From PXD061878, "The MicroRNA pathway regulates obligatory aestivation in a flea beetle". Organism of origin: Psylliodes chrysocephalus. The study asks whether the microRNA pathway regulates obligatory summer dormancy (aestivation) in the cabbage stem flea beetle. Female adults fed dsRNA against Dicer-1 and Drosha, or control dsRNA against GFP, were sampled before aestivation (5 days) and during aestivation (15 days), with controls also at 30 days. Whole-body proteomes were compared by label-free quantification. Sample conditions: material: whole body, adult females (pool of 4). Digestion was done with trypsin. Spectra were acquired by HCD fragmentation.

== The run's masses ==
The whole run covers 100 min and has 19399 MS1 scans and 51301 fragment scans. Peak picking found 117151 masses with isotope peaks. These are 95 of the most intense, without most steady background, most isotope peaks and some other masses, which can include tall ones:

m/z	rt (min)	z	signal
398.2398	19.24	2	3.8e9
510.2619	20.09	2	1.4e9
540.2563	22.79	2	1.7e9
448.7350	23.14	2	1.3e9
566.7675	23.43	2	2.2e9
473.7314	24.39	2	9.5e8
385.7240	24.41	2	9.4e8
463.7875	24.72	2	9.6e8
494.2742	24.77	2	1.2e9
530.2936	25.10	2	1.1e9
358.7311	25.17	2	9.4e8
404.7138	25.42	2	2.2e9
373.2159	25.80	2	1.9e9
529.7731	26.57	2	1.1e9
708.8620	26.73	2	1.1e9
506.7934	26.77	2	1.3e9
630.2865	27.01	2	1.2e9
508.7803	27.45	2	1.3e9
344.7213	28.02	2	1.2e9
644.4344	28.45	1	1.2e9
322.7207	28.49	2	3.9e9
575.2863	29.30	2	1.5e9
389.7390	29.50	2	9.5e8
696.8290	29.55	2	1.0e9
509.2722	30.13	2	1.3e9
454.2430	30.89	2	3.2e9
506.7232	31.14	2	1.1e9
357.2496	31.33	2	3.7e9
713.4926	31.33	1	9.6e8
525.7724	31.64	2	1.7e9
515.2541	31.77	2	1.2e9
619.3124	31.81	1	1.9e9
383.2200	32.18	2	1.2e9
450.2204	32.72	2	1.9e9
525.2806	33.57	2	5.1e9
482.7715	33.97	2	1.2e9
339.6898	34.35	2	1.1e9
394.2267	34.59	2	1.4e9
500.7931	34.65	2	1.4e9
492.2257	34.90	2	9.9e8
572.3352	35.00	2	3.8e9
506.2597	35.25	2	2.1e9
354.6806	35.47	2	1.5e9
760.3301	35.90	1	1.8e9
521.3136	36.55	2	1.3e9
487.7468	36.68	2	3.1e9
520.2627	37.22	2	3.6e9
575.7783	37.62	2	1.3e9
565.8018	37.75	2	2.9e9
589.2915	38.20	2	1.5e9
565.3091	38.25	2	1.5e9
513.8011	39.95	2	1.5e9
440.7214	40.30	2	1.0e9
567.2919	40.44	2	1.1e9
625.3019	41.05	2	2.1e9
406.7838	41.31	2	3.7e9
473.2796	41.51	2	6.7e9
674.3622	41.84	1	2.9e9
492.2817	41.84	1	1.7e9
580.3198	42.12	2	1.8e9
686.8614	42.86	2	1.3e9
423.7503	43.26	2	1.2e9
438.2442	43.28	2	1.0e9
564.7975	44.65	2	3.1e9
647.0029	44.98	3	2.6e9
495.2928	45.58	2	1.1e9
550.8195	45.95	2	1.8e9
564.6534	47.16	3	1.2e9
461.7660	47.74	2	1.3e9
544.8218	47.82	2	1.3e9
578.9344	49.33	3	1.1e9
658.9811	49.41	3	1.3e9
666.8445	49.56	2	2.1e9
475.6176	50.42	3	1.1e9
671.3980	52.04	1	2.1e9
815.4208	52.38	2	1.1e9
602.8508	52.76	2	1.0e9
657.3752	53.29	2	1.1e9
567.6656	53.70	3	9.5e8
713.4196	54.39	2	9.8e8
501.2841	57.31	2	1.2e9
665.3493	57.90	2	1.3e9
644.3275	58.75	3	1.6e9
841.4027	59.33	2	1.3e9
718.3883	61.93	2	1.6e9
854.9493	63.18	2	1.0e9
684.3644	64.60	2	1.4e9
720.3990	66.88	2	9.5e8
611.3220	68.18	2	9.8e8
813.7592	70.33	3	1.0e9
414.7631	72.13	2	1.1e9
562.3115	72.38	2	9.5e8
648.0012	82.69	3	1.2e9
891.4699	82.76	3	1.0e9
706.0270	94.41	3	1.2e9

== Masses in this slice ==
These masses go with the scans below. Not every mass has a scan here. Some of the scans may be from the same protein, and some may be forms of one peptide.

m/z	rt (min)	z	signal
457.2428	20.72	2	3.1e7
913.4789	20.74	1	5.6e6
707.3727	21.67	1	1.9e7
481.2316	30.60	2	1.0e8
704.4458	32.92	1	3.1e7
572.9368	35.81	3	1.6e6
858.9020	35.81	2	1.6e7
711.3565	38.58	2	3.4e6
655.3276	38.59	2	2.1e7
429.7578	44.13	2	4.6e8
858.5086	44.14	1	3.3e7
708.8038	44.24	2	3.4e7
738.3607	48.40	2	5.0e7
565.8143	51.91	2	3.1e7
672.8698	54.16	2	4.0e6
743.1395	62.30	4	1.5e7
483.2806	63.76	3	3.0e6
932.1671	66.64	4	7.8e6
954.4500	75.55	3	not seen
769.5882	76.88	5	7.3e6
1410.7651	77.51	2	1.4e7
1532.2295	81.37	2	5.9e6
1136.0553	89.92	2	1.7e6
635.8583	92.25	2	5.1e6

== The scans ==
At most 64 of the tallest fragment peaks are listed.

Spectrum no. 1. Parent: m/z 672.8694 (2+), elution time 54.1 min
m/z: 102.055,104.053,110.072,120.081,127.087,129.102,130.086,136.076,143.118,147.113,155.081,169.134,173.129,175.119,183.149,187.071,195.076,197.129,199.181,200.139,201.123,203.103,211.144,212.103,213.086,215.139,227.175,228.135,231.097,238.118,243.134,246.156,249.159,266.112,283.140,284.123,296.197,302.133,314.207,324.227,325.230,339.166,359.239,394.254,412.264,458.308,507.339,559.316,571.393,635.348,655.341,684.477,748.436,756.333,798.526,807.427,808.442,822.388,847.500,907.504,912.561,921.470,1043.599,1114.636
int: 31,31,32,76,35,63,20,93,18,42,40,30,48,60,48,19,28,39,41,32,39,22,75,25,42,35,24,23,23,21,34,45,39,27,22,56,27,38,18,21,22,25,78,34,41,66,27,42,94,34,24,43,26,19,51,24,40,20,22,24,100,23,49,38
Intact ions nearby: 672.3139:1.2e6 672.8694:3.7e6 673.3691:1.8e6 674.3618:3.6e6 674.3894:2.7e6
Match: ETAMNNLLVIAR
Conf.: 99%
From: Protein unc-45 homolog B (PSYICH_LOCUS8269, A0A9P0G9S0)
Annotated peaks:
* 175.12 = y1+
* 246.16 = y2+
* 359.24 = y3+
* 458.31 = y4+
* 571.39 = y5+
* 684.48 = y6+
* 798.53 = y7+
* 912.56 = y8+
* 1043.60 = y9+
* 1114.64 = y10+
* 231.10 = b2+
* 302.13 = b3+
* 213.09 = b2-H2O+
* 284.12 = b3-H2O+
* 756.33 = b7-H2O+
* 102.06 = a1+
* 203.10 = a2+
* 104.05 = immonium M

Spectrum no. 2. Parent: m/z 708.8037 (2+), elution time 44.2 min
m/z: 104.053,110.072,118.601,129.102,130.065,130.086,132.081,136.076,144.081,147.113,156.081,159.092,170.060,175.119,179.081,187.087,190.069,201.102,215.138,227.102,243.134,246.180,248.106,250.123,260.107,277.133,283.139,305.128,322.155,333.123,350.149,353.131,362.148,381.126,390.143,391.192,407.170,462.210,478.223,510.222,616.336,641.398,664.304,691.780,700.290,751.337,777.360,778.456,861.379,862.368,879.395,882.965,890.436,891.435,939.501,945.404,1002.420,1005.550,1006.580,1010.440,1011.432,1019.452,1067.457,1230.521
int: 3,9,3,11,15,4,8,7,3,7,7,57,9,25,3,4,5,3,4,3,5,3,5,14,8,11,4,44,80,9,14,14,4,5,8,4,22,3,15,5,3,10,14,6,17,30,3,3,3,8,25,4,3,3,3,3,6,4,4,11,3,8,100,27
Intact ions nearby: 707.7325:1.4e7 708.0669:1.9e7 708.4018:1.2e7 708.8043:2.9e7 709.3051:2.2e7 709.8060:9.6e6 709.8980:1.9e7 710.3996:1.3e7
Match: WYGMQSWSTDR
Conf.: 99%
From: Glycoside hydrolase family protein 48 (PSYICH_LOCUS4914, A0A9P0CRY6)
Annotated peaks:
* 175.12 = y1+
* 391.19 = y3+
* 478.22 = y4+
* 664.30 = y5+
* 751.34 = y6+
* 879.40 = y7+
* 1010.44 = y8+
* 1067.46 = y9+
* 1230.52 = y10+
* 350.15 = b2+
* 407.17 = b3+
* 861.38 = y7-H2O+
* 862.37 = y7-NH3+
* 322.16 = a2+
* 700.29 = parent-NH3++
* 260.11 = internal MQ
* 104.05 = immonium M
* 136.08 = immonium Y
* 159.09 = immonium W

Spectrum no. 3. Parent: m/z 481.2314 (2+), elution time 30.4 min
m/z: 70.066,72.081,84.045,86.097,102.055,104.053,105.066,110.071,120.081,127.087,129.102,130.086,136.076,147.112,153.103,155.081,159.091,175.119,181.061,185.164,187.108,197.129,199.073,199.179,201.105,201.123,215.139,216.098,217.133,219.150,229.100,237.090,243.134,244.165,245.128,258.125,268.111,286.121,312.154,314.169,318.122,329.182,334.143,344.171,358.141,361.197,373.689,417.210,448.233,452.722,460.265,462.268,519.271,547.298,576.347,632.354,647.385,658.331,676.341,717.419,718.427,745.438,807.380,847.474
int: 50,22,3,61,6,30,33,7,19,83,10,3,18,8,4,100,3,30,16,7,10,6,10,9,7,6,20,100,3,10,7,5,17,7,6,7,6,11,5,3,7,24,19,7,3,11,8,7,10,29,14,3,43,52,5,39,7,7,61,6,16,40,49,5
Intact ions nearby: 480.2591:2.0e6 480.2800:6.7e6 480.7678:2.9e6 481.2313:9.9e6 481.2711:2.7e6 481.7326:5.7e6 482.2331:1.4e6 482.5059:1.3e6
Match: GPMESVWR
Conf.: 99%
From: Glycoside hydrolase family protein 48 (PSYICH_LOCUS4914, A0A9P0CRY6)
Annotated peaks:
* 175.12 = y1+
* 361.20 = y2+
* 460.27 = y3+
* 547.30 = y4+
* 676.34 = y5+
* 807.38 = y6+
* 452.72 = y7++
* 155.08 = b2+
* 286.12 = b3+
* 344.17 = y2-NH3+
* 658.33 = y5-H2O+
* 268.11 = b3-H2O+
* 127.09 = a2+
* 258.13 = a3+
* 187.11 = internal SV
* 201.11 = internal PM-CO
* 229.10 = internal PM
* 358.14 = internal PME
* 70.07 = immonium P
* 72.08 = immonium V
* 84.05 = immonium E-H2O
* 102.06 = immonium E
* 104.05 = immonium M
* 159.09 = immonium W

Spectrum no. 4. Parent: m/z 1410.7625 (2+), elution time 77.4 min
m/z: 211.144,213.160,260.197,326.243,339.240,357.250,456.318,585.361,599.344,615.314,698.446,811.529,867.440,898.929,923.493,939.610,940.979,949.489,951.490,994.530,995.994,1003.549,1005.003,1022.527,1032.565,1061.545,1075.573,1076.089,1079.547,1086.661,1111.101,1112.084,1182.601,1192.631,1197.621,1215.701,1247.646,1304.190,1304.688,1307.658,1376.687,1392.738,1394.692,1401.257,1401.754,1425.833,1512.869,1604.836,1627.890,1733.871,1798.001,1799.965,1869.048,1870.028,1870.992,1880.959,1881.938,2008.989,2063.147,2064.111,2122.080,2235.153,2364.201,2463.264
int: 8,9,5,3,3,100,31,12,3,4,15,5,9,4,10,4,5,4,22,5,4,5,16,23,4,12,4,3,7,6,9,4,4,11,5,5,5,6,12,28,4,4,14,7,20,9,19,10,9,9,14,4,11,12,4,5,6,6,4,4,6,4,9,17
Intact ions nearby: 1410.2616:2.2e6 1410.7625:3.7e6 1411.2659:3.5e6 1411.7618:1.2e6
Match: no reliable match

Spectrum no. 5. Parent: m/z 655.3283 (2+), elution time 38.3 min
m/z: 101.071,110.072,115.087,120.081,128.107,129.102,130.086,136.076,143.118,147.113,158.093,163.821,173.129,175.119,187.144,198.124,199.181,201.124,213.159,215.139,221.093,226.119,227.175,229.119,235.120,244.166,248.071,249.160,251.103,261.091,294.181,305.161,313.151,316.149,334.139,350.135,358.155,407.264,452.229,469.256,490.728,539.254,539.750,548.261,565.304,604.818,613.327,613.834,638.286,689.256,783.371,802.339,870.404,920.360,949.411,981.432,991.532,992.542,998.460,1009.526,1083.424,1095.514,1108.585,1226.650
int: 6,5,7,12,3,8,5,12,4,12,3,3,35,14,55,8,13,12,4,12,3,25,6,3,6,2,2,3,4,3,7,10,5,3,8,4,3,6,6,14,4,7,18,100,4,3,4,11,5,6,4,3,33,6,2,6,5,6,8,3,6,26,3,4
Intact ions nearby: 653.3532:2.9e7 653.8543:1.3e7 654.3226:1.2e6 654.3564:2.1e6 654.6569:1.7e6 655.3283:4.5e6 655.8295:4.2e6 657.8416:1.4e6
Match: TIPQSTC[Carbamidomethyl]DLFK
Conf.: 99%
From: Glycoside hydrolase family protein 48 (PSYICH_LOCUS4914, A0A9P0CRY6)
Annotated peaks:
* 147.11 = y1+
* 294.18 = y2+
* 407.26 = y3+
* 783.37 = y6+
* 870.40 = y7+
* 998.46 = y8+
* 1095.51 = y9+
* 548.26 = y9++
* 215.14 = b2+
* 129.10 = y1-H2O+
* 130.09 = y1-NH3+
* 981.43 = y8-NH3+
* 490.73 = y8-H2O++
* 539.25 = y9-H2O++
* 539.75 = y9-NH3++
* 187.14 = a2+
* 198.12 = internal PQ-CO
* 201.12 = internal DL-CO
* 226.12 = internal PQ
* 229.12 = internal DL
* 313.15 = internal PQS
* 689.26 = internal PQSTC[Carbamidomethyl]D
* 101.07 = immonium Q
* 120.08 = immonium F

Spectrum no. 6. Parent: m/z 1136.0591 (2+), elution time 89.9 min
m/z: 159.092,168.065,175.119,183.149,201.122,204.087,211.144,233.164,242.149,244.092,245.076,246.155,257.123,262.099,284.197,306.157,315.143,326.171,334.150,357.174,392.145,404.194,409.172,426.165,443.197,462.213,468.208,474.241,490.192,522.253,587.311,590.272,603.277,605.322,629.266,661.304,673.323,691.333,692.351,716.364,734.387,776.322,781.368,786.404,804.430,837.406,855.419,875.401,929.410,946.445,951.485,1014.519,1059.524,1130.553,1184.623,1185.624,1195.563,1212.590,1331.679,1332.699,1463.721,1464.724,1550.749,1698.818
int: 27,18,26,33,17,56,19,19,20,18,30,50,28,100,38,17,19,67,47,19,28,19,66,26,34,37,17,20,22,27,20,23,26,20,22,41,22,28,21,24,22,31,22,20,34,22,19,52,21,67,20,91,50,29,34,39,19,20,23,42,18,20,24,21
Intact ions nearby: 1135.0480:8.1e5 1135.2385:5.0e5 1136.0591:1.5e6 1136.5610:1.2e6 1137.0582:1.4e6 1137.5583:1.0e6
Match: FWQQADVAIAQGTYGLLFNE
Conf.: 99%
From: Glycoside hydrolase family protein 48 (PSYICH_LOCUS4914, A0A9P0CRY6)
Annotated peaks:
* 262.10 = y2+
* 409.17 = y3+
* 522.25 = y4+
* 692.35 = y6+
* 855.42 = y7+
* 1212.59 = y11+
* 334.15 = b2+
* 462.21 = b3+
* 590.27 = b4+
* 661.30 = b5+
* 776.32 = b6+
* 875.40 = b7+
* 946.45 = b8+
* 1059.52 = b9+
* 1130.55 = b10+
* 244.09 = y2-H2O+
* 245.08 = y2-NH3+
* 392.15 = y3-NH3+
* 837.41 = y7-H2O+
* 1195.56 = y11-NH3+
* 929.41 = b8-NH3+
* 306.16 = a2+
* 257.12 = internal QQ
* 284.20 = internal VAI
* 315.14 = internal WQ
* 357.17 = internal ADVA
* 159.09 = immonium W

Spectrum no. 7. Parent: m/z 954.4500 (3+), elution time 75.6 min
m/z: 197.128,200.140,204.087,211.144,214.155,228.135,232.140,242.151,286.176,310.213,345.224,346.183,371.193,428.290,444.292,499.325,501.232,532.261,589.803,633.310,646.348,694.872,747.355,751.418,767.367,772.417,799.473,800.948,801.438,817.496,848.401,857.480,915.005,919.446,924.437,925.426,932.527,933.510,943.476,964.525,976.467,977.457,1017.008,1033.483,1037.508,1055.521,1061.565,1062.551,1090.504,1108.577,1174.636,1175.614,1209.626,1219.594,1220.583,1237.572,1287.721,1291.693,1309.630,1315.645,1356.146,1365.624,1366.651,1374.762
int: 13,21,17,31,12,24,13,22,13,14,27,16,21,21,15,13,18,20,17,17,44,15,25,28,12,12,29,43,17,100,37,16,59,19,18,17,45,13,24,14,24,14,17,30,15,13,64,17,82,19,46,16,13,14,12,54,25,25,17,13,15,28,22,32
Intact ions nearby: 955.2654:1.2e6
Match: QLEFYGWLQSNQGAFGGGATNTWNGR at M+2
Conf.: 98%
From: Glycoside hydrolase family protein 48 (PSYICH_LOCUS4914, A0A9P0CRY6)
Annotated peaks:
* 232.14 = y2+
* 346.18 = y3+
* 532.26 = y4+
* 633.31 = y5+
* 747.36 = y6+
* 848.40 = y7+
* 919.45 = y8+
* 976.47 = y9+
* 1033.48 = y10+
* 1090.50 = y11+
* 1237.57 = y12+
* 1365.62 = y14+
* 242.15 = b2+
* 371.19 = b3+
* 924.44 = b7+
* 1037.51 = b8+
* 1366.65 = b11+
* 501.23 = b4-NH3+
* 214.16 = a2+

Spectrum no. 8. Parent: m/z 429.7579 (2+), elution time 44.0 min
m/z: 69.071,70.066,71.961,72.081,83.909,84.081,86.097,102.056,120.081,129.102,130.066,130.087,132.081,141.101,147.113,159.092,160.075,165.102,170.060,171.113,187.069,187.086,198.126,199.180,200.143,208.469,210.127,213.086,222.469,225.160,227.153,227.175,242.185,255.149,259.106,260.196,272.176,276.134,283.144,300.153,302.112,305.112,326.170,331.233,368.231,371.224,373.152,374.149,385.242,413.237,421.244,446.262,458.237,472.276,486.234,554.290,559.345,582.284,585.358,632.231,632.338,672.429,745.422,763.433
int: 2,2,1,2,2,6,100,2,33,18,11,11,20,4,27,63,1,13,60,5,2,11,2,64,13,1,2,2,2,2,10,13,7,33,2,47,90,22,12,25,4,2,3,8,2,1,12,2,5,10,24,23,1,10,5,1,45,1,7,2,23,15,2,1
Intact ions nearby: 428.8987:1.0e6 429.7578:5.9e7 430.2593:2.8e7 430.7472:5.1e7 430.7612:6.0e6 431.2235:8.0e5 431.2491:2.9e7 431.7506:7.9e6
Match: WIIGEIK
Conf.: 98%
From: Glycoside hydrolase family protein 48 (PSYICH_LOCUS4914, A0A9P0CRY6)
Annotated peaks:
* 147.11 = y1+
* 260.20 = y2+
* 446.26 = y4+
* 559.35 = y5+
* 672.43 = y6+
* 129.10 = y1-H2O+
* 130.09 = y1-NH3+
* 242.19 = y2-H2O+
* 272.18 = a2+
* 421.24 = parent-NH3++
* 171.11 = internal IG
* 187.07 = internal GE
* 199.18 = internal II-CO
* 227.18 = internal II
* 300.15 = internal IGE
* 413.24 = internal IIGE
* 84.08 = immonium K-NH3
* 86.10 = immonium L/I
* 102.06 = immonium E
* 159.09 = immonium W

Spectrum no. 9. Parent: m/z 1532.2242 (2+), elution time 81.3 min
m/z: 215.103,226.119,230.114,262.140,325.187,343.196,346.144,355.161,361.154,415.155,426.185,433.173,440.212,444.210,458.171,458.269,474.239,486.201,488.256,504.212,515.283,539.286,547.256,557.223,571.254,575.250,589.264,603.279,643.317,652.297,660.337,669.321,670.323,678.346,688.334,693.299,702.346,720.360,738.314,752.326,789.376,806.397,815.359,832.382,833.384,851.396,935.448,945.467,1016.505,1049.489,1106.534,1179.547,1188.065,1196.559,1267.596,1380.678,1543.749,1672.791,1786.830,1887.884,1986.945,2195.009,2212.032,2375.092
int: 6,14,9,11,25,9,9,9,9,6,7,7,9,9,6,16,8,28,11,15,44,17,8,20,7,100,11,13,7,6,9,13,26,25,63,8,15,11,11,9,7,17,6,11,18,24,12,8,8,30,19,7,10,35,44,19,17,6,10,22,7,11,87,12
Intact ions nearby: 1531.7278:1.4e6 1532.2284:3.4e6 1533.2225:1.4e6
Match: not identified

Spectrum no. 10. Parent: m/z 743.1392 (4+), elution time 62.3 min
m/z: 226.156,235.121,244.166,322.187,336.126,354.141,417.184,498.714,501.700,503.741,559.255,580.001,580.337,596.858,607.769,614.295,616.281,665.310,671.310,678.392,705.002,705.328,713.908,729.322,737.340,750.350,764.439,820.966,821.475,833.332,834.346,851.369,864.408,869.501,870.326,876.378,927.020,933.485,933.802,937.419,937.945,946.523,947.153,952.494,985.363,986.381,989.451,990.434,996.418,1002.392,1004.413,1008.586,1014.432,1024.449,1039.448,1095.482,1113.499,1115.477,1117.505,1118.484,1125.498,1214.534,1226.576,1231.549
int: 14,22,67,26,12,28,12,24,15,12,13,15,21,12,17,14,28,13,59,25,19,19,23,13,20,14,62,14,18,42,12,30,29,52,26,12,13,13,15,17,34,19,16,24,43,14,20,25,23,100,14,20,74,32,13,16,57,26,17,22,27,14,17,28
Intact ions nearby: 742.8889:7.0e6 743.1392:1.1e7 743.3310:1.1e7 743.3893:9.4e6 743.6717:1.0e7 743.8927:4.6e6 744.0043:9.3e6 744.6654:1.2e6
Match: IGDGAAHFGYQNPLTAYALSHIDALKPK at M+1
Conf.: 90%
From: Glycoside hydrolase family protein 48 (PSYICH_LOCUS4914, A0A9P0CRY6)
Annotated peaks:
* 244.17 = y2+
* 1008.59 = y9+
* 596.86 = y11++
* 678.39 = y12++
* 713.91 = y13++
* 764.44 = y14++
* 820.97 = y15++
* 869.50 = y16++
* 580.00 = y16+++
* 933.49 = y26+++
* 952.49 = y27+++
* 989.45 = b10+
* 1117.51 = b11+
* 559.26 = b11++
* 1231.55 = b12+
* 616.28 = b12++
* 226.16 = y2-H2O+
* 1214.53 = b12-NH3+
* 607.77 = b12-NH3++
* 580.34 = y16+++ M+1
* 821.48 = y15++ M+1

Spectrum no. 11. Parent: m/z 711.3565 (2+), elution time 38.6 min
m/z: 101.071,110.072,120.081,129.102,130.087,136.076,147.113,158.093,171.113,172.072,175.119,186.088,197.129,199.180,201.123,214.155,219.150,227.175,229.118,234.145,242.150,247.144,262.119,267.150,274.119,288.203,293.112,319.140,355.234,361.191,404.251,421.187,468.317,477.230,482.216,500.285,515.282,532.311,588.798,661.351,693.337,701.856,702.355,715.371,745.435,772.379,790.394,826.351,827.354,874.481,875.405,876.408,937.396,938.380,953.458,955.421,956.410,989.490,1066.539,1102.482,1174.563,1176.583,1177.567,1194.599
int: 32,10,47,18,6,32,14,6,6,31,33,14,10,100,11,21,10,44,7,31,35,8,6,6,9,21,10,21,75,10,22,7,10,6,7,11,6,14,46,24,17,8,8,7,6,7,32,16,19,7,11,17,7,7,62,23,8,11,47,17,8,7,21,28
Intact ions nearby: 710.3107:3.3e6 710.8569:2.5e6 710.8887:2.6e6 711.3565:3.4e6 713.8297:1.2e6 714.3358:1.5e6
Match: VFNALC[Carbamidomethyl]SQPDIR at M+2
Conf.: 65%
Other contenders: VFN[Deamidated]ALC[Carbamidomethyl]SQPDIR at M+1 5%
The extra dalton could be deamidation or an isotope peak.
From: Protein unc-45 homolog B (PSYICH_LOCUS8269, A0A9P0G9S0), if the peptide is right
Annotated peaks, taking the likeliest candidate:
* 175.12 = y1+
* 288.20 = y2+
* 500.29 = y4+
* 715.37 = y6+
* 875.41 = y7+
* 247.14 = b2+
* 361.19 = b3+
* 158.09 = y1-NH3+
* 219.15 = a2+
* 101.07 = immonium Q
* 120.08 = immonium F
* 876.41 = y7+ M+1

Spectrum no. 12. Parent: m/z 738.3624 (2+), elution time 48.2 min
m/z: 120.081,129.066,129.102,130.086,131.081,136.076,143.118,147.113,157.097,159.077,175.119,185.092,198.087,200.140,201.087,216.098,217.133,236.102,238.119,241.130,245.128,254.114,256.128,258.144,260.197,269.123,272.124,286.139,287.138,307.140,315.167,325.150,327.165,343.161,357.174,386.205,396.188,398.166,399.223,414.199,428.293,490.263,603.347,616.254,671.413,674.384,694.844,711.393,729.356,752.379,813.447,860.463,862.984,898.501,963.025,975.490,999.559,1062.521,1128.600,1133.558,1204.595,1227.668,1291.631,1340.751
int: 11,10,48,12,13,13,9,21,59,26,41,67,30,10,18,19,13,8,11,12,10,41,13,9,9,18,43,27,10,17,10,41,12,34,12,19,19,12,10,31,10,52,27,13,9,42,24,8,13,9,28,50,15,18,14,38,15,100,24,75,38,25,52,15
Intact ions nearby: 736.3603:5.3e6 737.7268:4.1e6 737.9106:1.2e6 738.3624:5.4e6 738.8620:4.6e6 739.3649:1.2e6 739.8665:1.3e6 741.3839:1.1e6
Match: SPSAASDWAISLDR
Conf.: 99%
From: Glycoside hydrolase family protein 48 (PSYICH_LOCUS4914, A0A9P0CRY6)
Annotated peaks:
* 175.12 = y1+
* 490.26 = y4+
* 603.35 = y5+
* 674.38 = y6+
* 860.46 = y7+
* 975.49 = y8+
* 1062.52 = y9+
* 1133.56 = y10+
* 1204.60 = y11+
* 1291.63 = y12+
* 694.84 = y13++
* 185.09 = b2+
* 272.12 = b3+
* 343.16 = b4+
* 414.20 = b5+
* 616.25 = b7+
* 386.21 = y3-NH3+
* 254.11 = b3-H2O+
* 325.15 = b4-H2O+
* 396.19 = b5-H2O+
* 157.10 = a2+
* 315.17 = a4+
* 729.36 = parent-H2O++
* 131.08 = internal SA-CO
* 159.08 = internal SA
* 238.12 = internal PSA-H2O
* 256.13 = internal PSA
* 327.17 = internal PSAA
Probable second peptide in the scan: AGSAEAVADVIVEDNVSRPAIK (3+, m/z 737.73): b2+ 129.07, y1+ 147.11, b3+ 216.10, y2+ 260.20, b4+ 287.14, y9+ 999.56, y10+ 1128.60, y11+ 1227.67, y12+ 1340.75

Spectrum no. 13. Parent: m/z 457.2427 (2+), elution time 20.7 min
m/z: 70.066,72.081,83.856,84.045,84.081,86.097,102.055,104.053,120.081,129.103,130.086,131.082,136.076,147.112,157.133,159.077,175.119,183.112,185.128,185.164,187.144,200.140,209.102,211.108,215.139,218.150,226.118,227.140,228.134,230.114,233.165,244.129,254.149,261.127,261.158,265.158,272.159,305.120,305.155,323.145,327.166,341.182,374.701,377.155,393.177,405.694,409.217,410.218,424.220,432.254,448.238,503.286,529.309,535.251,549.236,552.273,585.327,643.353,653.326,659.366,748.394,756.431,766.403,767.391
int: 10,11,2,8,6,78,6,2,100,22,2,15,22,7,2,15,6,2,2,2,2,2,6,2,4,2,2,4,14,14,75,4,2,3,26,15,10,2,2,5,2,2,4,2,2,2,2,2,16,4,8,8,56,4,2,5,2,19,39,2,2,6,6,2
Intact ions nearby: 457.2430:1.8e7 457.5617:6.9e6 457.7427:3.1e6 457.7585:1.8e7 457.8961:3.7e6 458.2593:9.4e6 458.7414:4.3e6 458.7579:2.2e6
Match: FLTQYNK
Conf.: 99%
From: Glycoside hydrolase family protein 48 (PSYICH_LOCUS4914, A0A9P0CRY6)
Annotated peaks:
* 147.11 = y1+
* 424.22 = y3+
* 552.27 = y4+
* 327.17 = y5++
* 766.40 = y6+
* 261.16 = b2+
* 653.33 = b5+
* 129.10 = y1-H2O+
* 130.09 = y1-NH3+
* 244.13 = y2-NH3+
* 535.25 = y4-NH3+
* 748.39 = y6-H2O+
* 374.70 = y6-H2O++
* 233.17 = a2+
* 448.24 = parent-H2O++
* 187.14 = internal LT-CO
* 215.14 = internal LT
* 230.11 = internal TQ
* 393.18 = internal TQY
* 84.05 = immonium Q-NH3
* 84.08 = immonium K-NH3
* 86.10 = immonium L/I
* 120.08 = immonium F
* 136.08 = immonium Y
Probable second peptide in the scan: SALNPSGIR (2+, m/z 457.76): b2+ 159.08, y1+ 175.12, b3+ 272.16, y4+ 432.25, y5+ 529.31, y6+ 643.35, y7+ 756.43

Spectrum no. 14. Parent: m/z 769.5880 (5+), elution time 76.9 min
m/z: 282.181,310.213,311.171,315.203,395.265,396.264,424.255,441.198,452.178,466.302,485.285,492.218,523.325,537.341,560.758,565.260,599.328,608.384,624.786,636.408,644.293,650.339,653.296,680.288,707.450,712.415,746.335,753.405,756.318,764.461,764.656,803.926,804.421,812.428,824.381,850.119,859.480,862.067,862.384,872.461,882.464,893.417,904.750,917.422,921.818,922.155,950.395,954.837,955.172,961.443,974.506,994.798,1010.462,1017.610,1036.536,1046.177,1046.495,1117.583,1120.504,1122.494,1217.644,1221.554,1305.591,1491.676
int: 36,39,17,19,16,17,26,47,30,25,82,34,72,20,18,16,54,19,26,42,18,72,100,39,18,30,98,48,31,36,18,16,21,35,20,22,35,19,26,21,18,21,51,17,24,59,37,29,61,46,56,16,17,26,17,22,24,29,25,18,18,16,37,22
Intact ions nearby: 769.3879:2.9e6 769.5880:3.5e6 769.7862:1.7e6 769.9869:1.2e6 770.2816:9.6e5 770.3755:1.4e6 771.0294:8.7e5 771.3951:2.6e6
Match: unknown

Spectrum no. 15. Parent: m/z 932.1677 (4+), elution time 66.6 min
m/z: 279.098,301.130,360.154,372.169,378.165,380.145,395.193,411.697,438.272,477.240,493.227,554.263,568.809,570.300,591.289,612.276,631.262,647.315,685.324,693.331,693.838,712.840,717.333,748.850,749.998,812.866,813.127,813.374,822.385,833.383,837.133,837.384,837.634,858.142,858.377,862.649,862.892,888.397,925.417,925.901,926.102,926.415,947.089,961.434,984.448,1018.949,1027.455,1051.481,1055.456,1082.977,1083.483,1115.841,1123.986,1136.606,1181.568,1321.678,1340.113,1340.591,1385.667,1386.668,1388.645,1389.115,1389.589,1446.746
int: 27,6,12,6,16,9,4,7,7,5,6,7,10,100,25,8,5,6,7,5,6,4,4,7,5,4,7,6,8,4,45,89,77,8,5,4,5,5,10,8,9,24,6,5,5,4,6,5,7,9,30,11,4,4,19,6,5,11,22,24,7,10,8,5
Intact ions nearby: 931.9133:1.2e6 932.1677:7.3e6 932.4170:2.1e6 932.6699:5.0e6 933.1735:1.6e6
Match: YDTPPAELTQNTFHGMFYDWEPVYHDPPSNR at M+1
Conf.: 85%
From: Glycoside hydrolase family protein 48 (PSYICH_LOCUS4914, A0A9P0CRY6)
Annotated peaks:
* 570.30 = y5+
* 685.32 = y6+
* 822.39 = y7+
* 411.70 = y7++
* 493.23 = y8++
* 1181.57 = y10+
* 591.29 = y10++
* 748.85 = y12++
* 961.43 = y15++
* 1055.46 = y17++
* 1123.99 = y18++
* 984.45 = y24+++
* 1027.46 = y25+++
* 1083.48 = y27+++
* 1115.84 = y28+++
* 837.13 = y28++++
* 279.10 = b2+
* 380.15 = b3+
* 395.19 = internal PPAE
* 612.28 = internal PVYHD
* 837.38 = y28++++ M+1
* 837.63 = y28++++ M+2

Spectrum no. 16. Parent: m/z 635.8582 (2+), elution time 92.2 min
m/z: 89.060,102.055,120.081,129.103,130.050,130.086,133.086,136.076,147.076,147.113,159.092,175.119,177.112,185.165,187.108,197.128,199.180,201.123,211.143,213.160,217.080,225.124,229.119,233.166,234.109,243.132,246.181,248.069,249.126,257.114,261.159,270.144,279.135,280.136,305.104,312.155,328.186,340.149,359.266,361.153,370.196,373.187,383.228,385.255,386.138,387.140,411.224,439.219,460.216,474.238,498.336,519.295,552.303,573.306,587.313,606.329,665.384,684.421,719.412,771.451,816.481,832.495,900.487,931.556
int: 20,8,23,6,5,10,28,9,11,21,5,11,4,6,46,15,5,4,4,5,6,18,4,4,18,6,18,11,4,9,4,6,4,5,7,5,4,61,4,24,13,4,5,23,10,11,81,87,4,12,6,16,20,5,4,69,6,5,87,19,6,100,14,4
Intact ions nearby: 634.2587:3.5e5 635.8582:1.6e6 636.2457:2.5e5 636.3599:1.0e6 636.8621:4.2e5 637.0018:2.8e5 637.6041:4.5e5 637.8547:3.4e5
Match: [Gln->pyro-Glu]-QIDVLLSC[Carbamidomethyl]LVK
Conf.: 99%
From: Protein unc-45 homolog B (PSYICH_LOCUS8269, A0A9P0G9S0)
Annotated peaks:
* 147.11 = y1+
* 246.18 = y2+
* 359.27 = y3+
* 519.30 = y4+
* 606.33 = y5+
* 719.41 = y6+
* 832.50 = y7+
* 931.56 = y8+
* 225.12 = b2+
* 340.15 = b3+
* 439.22 = b4+
* 552.30 = b5+
* 665.38 = b6+
* 129.10 = y1-H2O+
* 130.09 = y1-NH3+
* 197.13 = a2+
* 312.16 = a3+
* 411.22 = a4+
* 185.17 = internal VL-CO
* 201.12 = internal LS
* 213.16 = internal VL
* 229.12 = internal ID
* 248.07 = internal SC[Carbamidomethyl]
* 328.19 = internal IDV
* 361.15 = internal LSC[Carbamidomethyl]
* 373.19 = internal C[Carbamidomethyl]LV
* 474.24 = internal LLSC[Carbamidomethyl]

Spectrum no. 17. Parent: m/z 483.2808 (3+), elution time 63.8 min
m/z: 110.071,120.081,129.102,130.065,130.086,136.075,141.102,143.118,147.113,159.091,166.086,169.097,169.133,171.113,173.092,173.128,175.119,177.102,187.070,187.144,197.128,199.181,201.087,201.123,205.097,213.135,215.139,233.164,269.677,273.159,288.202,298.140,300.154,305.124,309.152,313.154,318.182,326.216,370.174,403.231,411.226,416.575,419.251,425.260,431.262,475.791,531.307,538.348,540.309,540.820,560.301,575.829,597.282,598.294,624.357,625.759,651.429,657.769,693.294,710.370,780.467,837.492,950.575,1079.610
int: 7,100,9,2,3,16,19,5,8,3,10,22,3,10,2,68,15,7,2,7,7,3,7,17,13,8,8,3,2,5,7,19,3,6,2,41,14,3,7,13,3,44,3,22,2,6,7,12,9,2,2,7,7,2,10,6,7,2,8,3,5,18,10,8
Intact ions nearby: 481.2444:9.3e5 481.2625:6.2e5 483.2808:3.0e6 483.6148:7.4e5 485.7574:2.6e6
Match: SLPAELGELIHLR
Conf.: 99%
From: poly(A)-specific ribonuclease (PSYICH_LOCUS6412, A0A9P0GDS4)
Annotated peaks:
* 175.12 = y1+
* 288.20 = y2+
* 425.26 = y3+
* 213.14 = y3++
* 538.35 = y4+
* 269.68 = y4++
* 651.43 = y5+
* 326.22 = y5++
* 780.47 = y6+
* 837.49 = y7+
* 419.25 = y7++
* 950.58 = y8+
* 475.79 = y8++
* 1079.61 = y9+
* 540.31 = y9++
* 575.83 = y10++
* 624.36 = y11++
* 416.58 = y11+++
* 201.12 = b2+
* 531.31 = y9-H2O++
* 173.13 = a2+
* 298.14 = internal PAE
* 300.15 = internal ELG
* 597.28 = internal PAELGE
* 110.07 = immonium H

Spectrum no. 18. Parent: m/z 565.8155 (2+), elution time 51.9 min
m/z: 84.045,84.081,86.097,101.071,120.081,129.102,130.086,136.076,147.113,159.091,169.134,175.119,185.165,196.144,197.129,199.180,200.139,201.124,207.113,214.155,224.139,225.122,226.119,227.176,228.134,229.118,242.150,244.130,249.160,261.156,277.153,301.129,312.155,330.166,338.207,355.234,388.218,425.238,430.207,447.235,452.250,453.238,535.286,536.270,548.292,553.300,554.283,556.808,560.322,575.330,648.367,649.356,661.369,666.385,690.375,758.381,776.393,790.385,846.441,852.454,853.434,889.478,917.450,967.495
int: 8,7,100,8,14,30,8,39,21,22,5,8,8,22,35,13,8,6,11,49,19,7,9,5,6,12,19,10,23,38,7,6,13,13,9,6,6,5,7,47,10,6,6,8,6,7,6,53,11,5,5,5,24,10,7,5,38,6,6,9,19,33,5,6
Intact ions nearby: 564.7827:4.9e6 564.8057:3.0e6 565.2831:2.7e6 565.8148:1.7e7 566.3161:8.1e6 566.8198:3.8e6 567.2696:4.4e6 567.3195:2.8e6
Match: QLLDTIWNK
Conf.: 99%
From: Glycoside hydrolase family protein 48 (PSYICH_LOCUS4914, A0A9P0CRY6)
Annotated peaks:
* 147.11 = y1+
* 261.16 = y2+
* 447.24 = y3+
* 560.32 = y4+
* 661.37 = y5+
* 776.39 = y6+
* 889.48 = y7+
* 242.15 = b2+
* 355.23 = b3+
* 129.10 = y1-H2O+
* 130.09 = y1-NH3+
* 244.13 = y2-NH3+
* 430.21 = y3-NH3+
* 758.38 = y6-H2O+
* 224.14 = b2-H2O+
* 225.12 = b2-NH3+
* 338.21 = b3-NH3+
* 452.25 = b4-H2O+
* 453.24 = b4-NH3+
* 553.30 = b5-H2O+
* 554.28 = b5-NH3+
* 666.39 = b6-H2O+
* 852.45 = b7-H2O+
* 967.50 = b8-NH3+
* 101.07 = a1+
* 214.16 = a2+
* 556.81 = parent-H2O++
* 199.18 = internal LL-CO
* 201.12 = internal LD-CO
* 227.18 = internal LL
* 229.12 = internal LD
* 301.13 = internal WN
* 312.16 = internal LDT-H2O
* 330.17 = internal LDT
* 84.05 = immonium Q-NH3
* 84.08 = immonium K-NH3
* 86.10 = immonium L/I
* 159.09 = immonium W

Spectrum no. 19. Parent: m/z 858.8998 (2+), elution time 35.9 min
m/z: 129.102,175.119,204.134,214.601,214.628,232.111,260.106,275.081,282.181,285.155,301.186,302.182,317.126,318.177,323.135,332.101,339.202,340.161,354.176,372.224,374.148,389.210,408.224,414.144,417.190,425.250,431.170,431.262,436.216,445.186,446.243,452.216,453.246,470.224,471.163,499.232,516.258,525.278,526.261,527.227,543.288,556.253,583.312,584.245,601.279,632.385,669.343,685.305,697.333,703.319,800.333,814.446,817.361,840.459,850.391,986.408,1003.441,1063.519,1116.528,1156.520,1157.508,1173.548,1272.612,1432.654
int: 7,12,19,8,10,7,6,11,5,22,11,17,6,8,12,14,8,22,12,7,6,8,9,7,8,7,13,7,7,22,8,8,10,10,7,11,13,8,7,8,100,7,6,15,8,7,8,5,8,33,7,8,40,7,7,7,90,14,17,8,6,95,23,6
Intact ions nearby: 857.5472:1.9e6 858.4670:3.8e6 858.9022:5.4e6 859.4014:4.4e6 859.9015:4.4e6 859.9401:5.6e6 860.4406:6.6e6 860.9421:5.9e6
Match: IGNC[Carbamidomethyl]VGIWNC[Carbamidomethyl]PGGQGK
Conf.: 99%
From: Glycoside hydrolase family protein 48 (PSYICH_LOCUS4914, A0A9P0CRY6)
Annotated peaks:
* 204.13 = y2+
* 389.21 = y4+
* 543.29 = y6+
* 703.32 = y7+
* 817.36 = y8+
* 1003.44 = y9+
* 1116.53 = y10+
* 1173.55 = y11+
* 1272.61 = y12+
* 1432.65 = y13+
* 285.16 = b3+
* 445.19 = b4+
* 601.28 = b6+
* 129.10 = y1-H2O+
* 526.26 = y6-NH3+
* 800.33 = y8-NH3+
* 986.41 = y9-NH3+
* 527.23 = b5-NH3+
* 584.25 = b6-NH3+
* 697.33 = b7-NH3+
* 417.19 = a4+
* 850.39 = parent-NH3++
* 232.11 = internal C[Carbamidomethyl]V-CO
* 260.11 = internal C[Carbamidomethyl]V
* 275.08 = internal NC[Carbamidomethyl]
* 317.13 = internal C[Carbamidomethyl]VG
* 332.10 = internal GNC[Carbamidomethyl]
* 340.16 = internal PGGQ
* 374.15 = internal NC[Carbamidomethyl]V
* 431.17 = internal GNC[Carbamidomethyl]V

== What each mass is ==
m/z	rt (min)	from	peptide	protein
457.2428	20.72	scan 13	FLTQYNK	Glycoside hydrolase family protein 48 (A0A9P0CRY6)
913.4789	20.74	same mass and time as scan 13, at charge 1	FLTQYNK	Glycoside hydrolase family protein 48 (A0A9P0CRY6)
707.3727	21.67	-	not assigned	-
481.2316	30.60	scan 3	GPMESVWR	Glycoside hydrolase family protein 48 (A0A9P0CRY6)
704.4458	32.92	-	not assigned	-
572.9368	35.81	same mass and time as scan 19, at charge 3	IGNC[Carbamidomethyl]VGIWNC[Carbamidomethyl]PGGQGK	Glycoside hydrolase family protein 48 (A0A9P0CRY6)
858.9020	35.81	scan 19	IGNC[Carbamidomethyl]VGIWNC[Carbamidomethyl]PGGQGK	Glycoside hydrolase family protein 48 (A0A9P0CRY6)
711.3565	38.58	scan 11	VFNALC[Carbamidomethyl]SQPDIR at M+2 (uncertain)	Protein unc-45 homolog B (A0A9P0G9S0), if the peptide is right
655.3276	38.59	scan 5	TIPQSTC[Carbamidomethyl]DLFK	Glycoside hydrolase family protein 48 (A0A9P0CRY6)
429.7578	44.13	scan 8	WIIGEIK	Glycoside hydrolase family protein 48 (A0A9P0CRY6)
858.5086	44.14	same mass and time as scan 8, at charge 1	WIIGEIK	Glycoside hydrolase family protein 48 (A0A9P0CRY6)
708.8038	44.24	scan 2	WYGMQSWSTDR	Glycoside hydrolase family protein 48 (A0A9P0CRY6)
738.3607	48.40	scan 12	SPSAASDWAISLDR	Glycoside hydrolase family protein 48 (A0A9P0CRY6)
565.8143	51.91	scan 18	QLLDTIWNK	Glycoside hydrolase family protein 48 (A0A9P0CRY6)
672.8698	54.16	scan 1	ETAMNNLLVIAR	Protein unc-45 homolog B (A0A9P0G9S0)
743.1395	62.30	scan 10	IGDGAAHFGYQNPLTAYALSHIDALKPK at M+1	Glycoside hydrolase family protein 48 (A0A9P0CRY6)
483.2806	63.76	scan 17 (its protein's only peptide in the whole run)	SLPAELGELIHLR	poly(A)-specific ribonuclease (A0A9P0GDS4) (rests on one peptide)
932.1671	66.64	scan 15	YDTPPAELTQNTFHGMFYDWEPVYHDPPSNR at M+1	Glycoside hydrolase family protein 48 (A0A9P0CRY6)
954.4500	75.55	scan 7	QLEFYGWLQSNQGAFGGGATNTWNGR at M+2	Glycoside hydrolase family protein 48 (A0A9P0CRY6)
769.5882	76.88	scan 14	not assigned	-
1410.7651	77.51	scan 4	not assigned	-
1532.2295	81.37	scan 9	not assigned	-
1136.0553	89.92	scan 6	FWQQADVAIAQGTYGLLFNE	Glycoside hydrolase family protein 48 (A0A9P0CRY6)
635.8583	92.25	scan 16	[Gln->pyro-Glu]-QIDVLLSC[Carbamidomethyl]LVK	Protein unc-45 homolog B (A0A9P0G9S0)

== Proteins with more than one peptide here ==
- Scans 1 and 16: 2 peptides of Protein unc-45 homolog B (PSYICH_LOCUS8269, A0A9P0G9S0). These scans cover residues 160-171 and 279-289 of its 930 residues. Scan 11 may belong here too.
- Scans 2, 3, 5, 6, 7, 8, 10, 12, 13, 15, 18 and 19: 12 peptides of Glycoside hydrolase family protein 48 (PSYICH_LOCUS4914, A0A9P0CRY6). These scans cover residues 27-33, 202-220, 299-314, 339-448, 471-477, 537-545 and 623-642 of its 642 residues.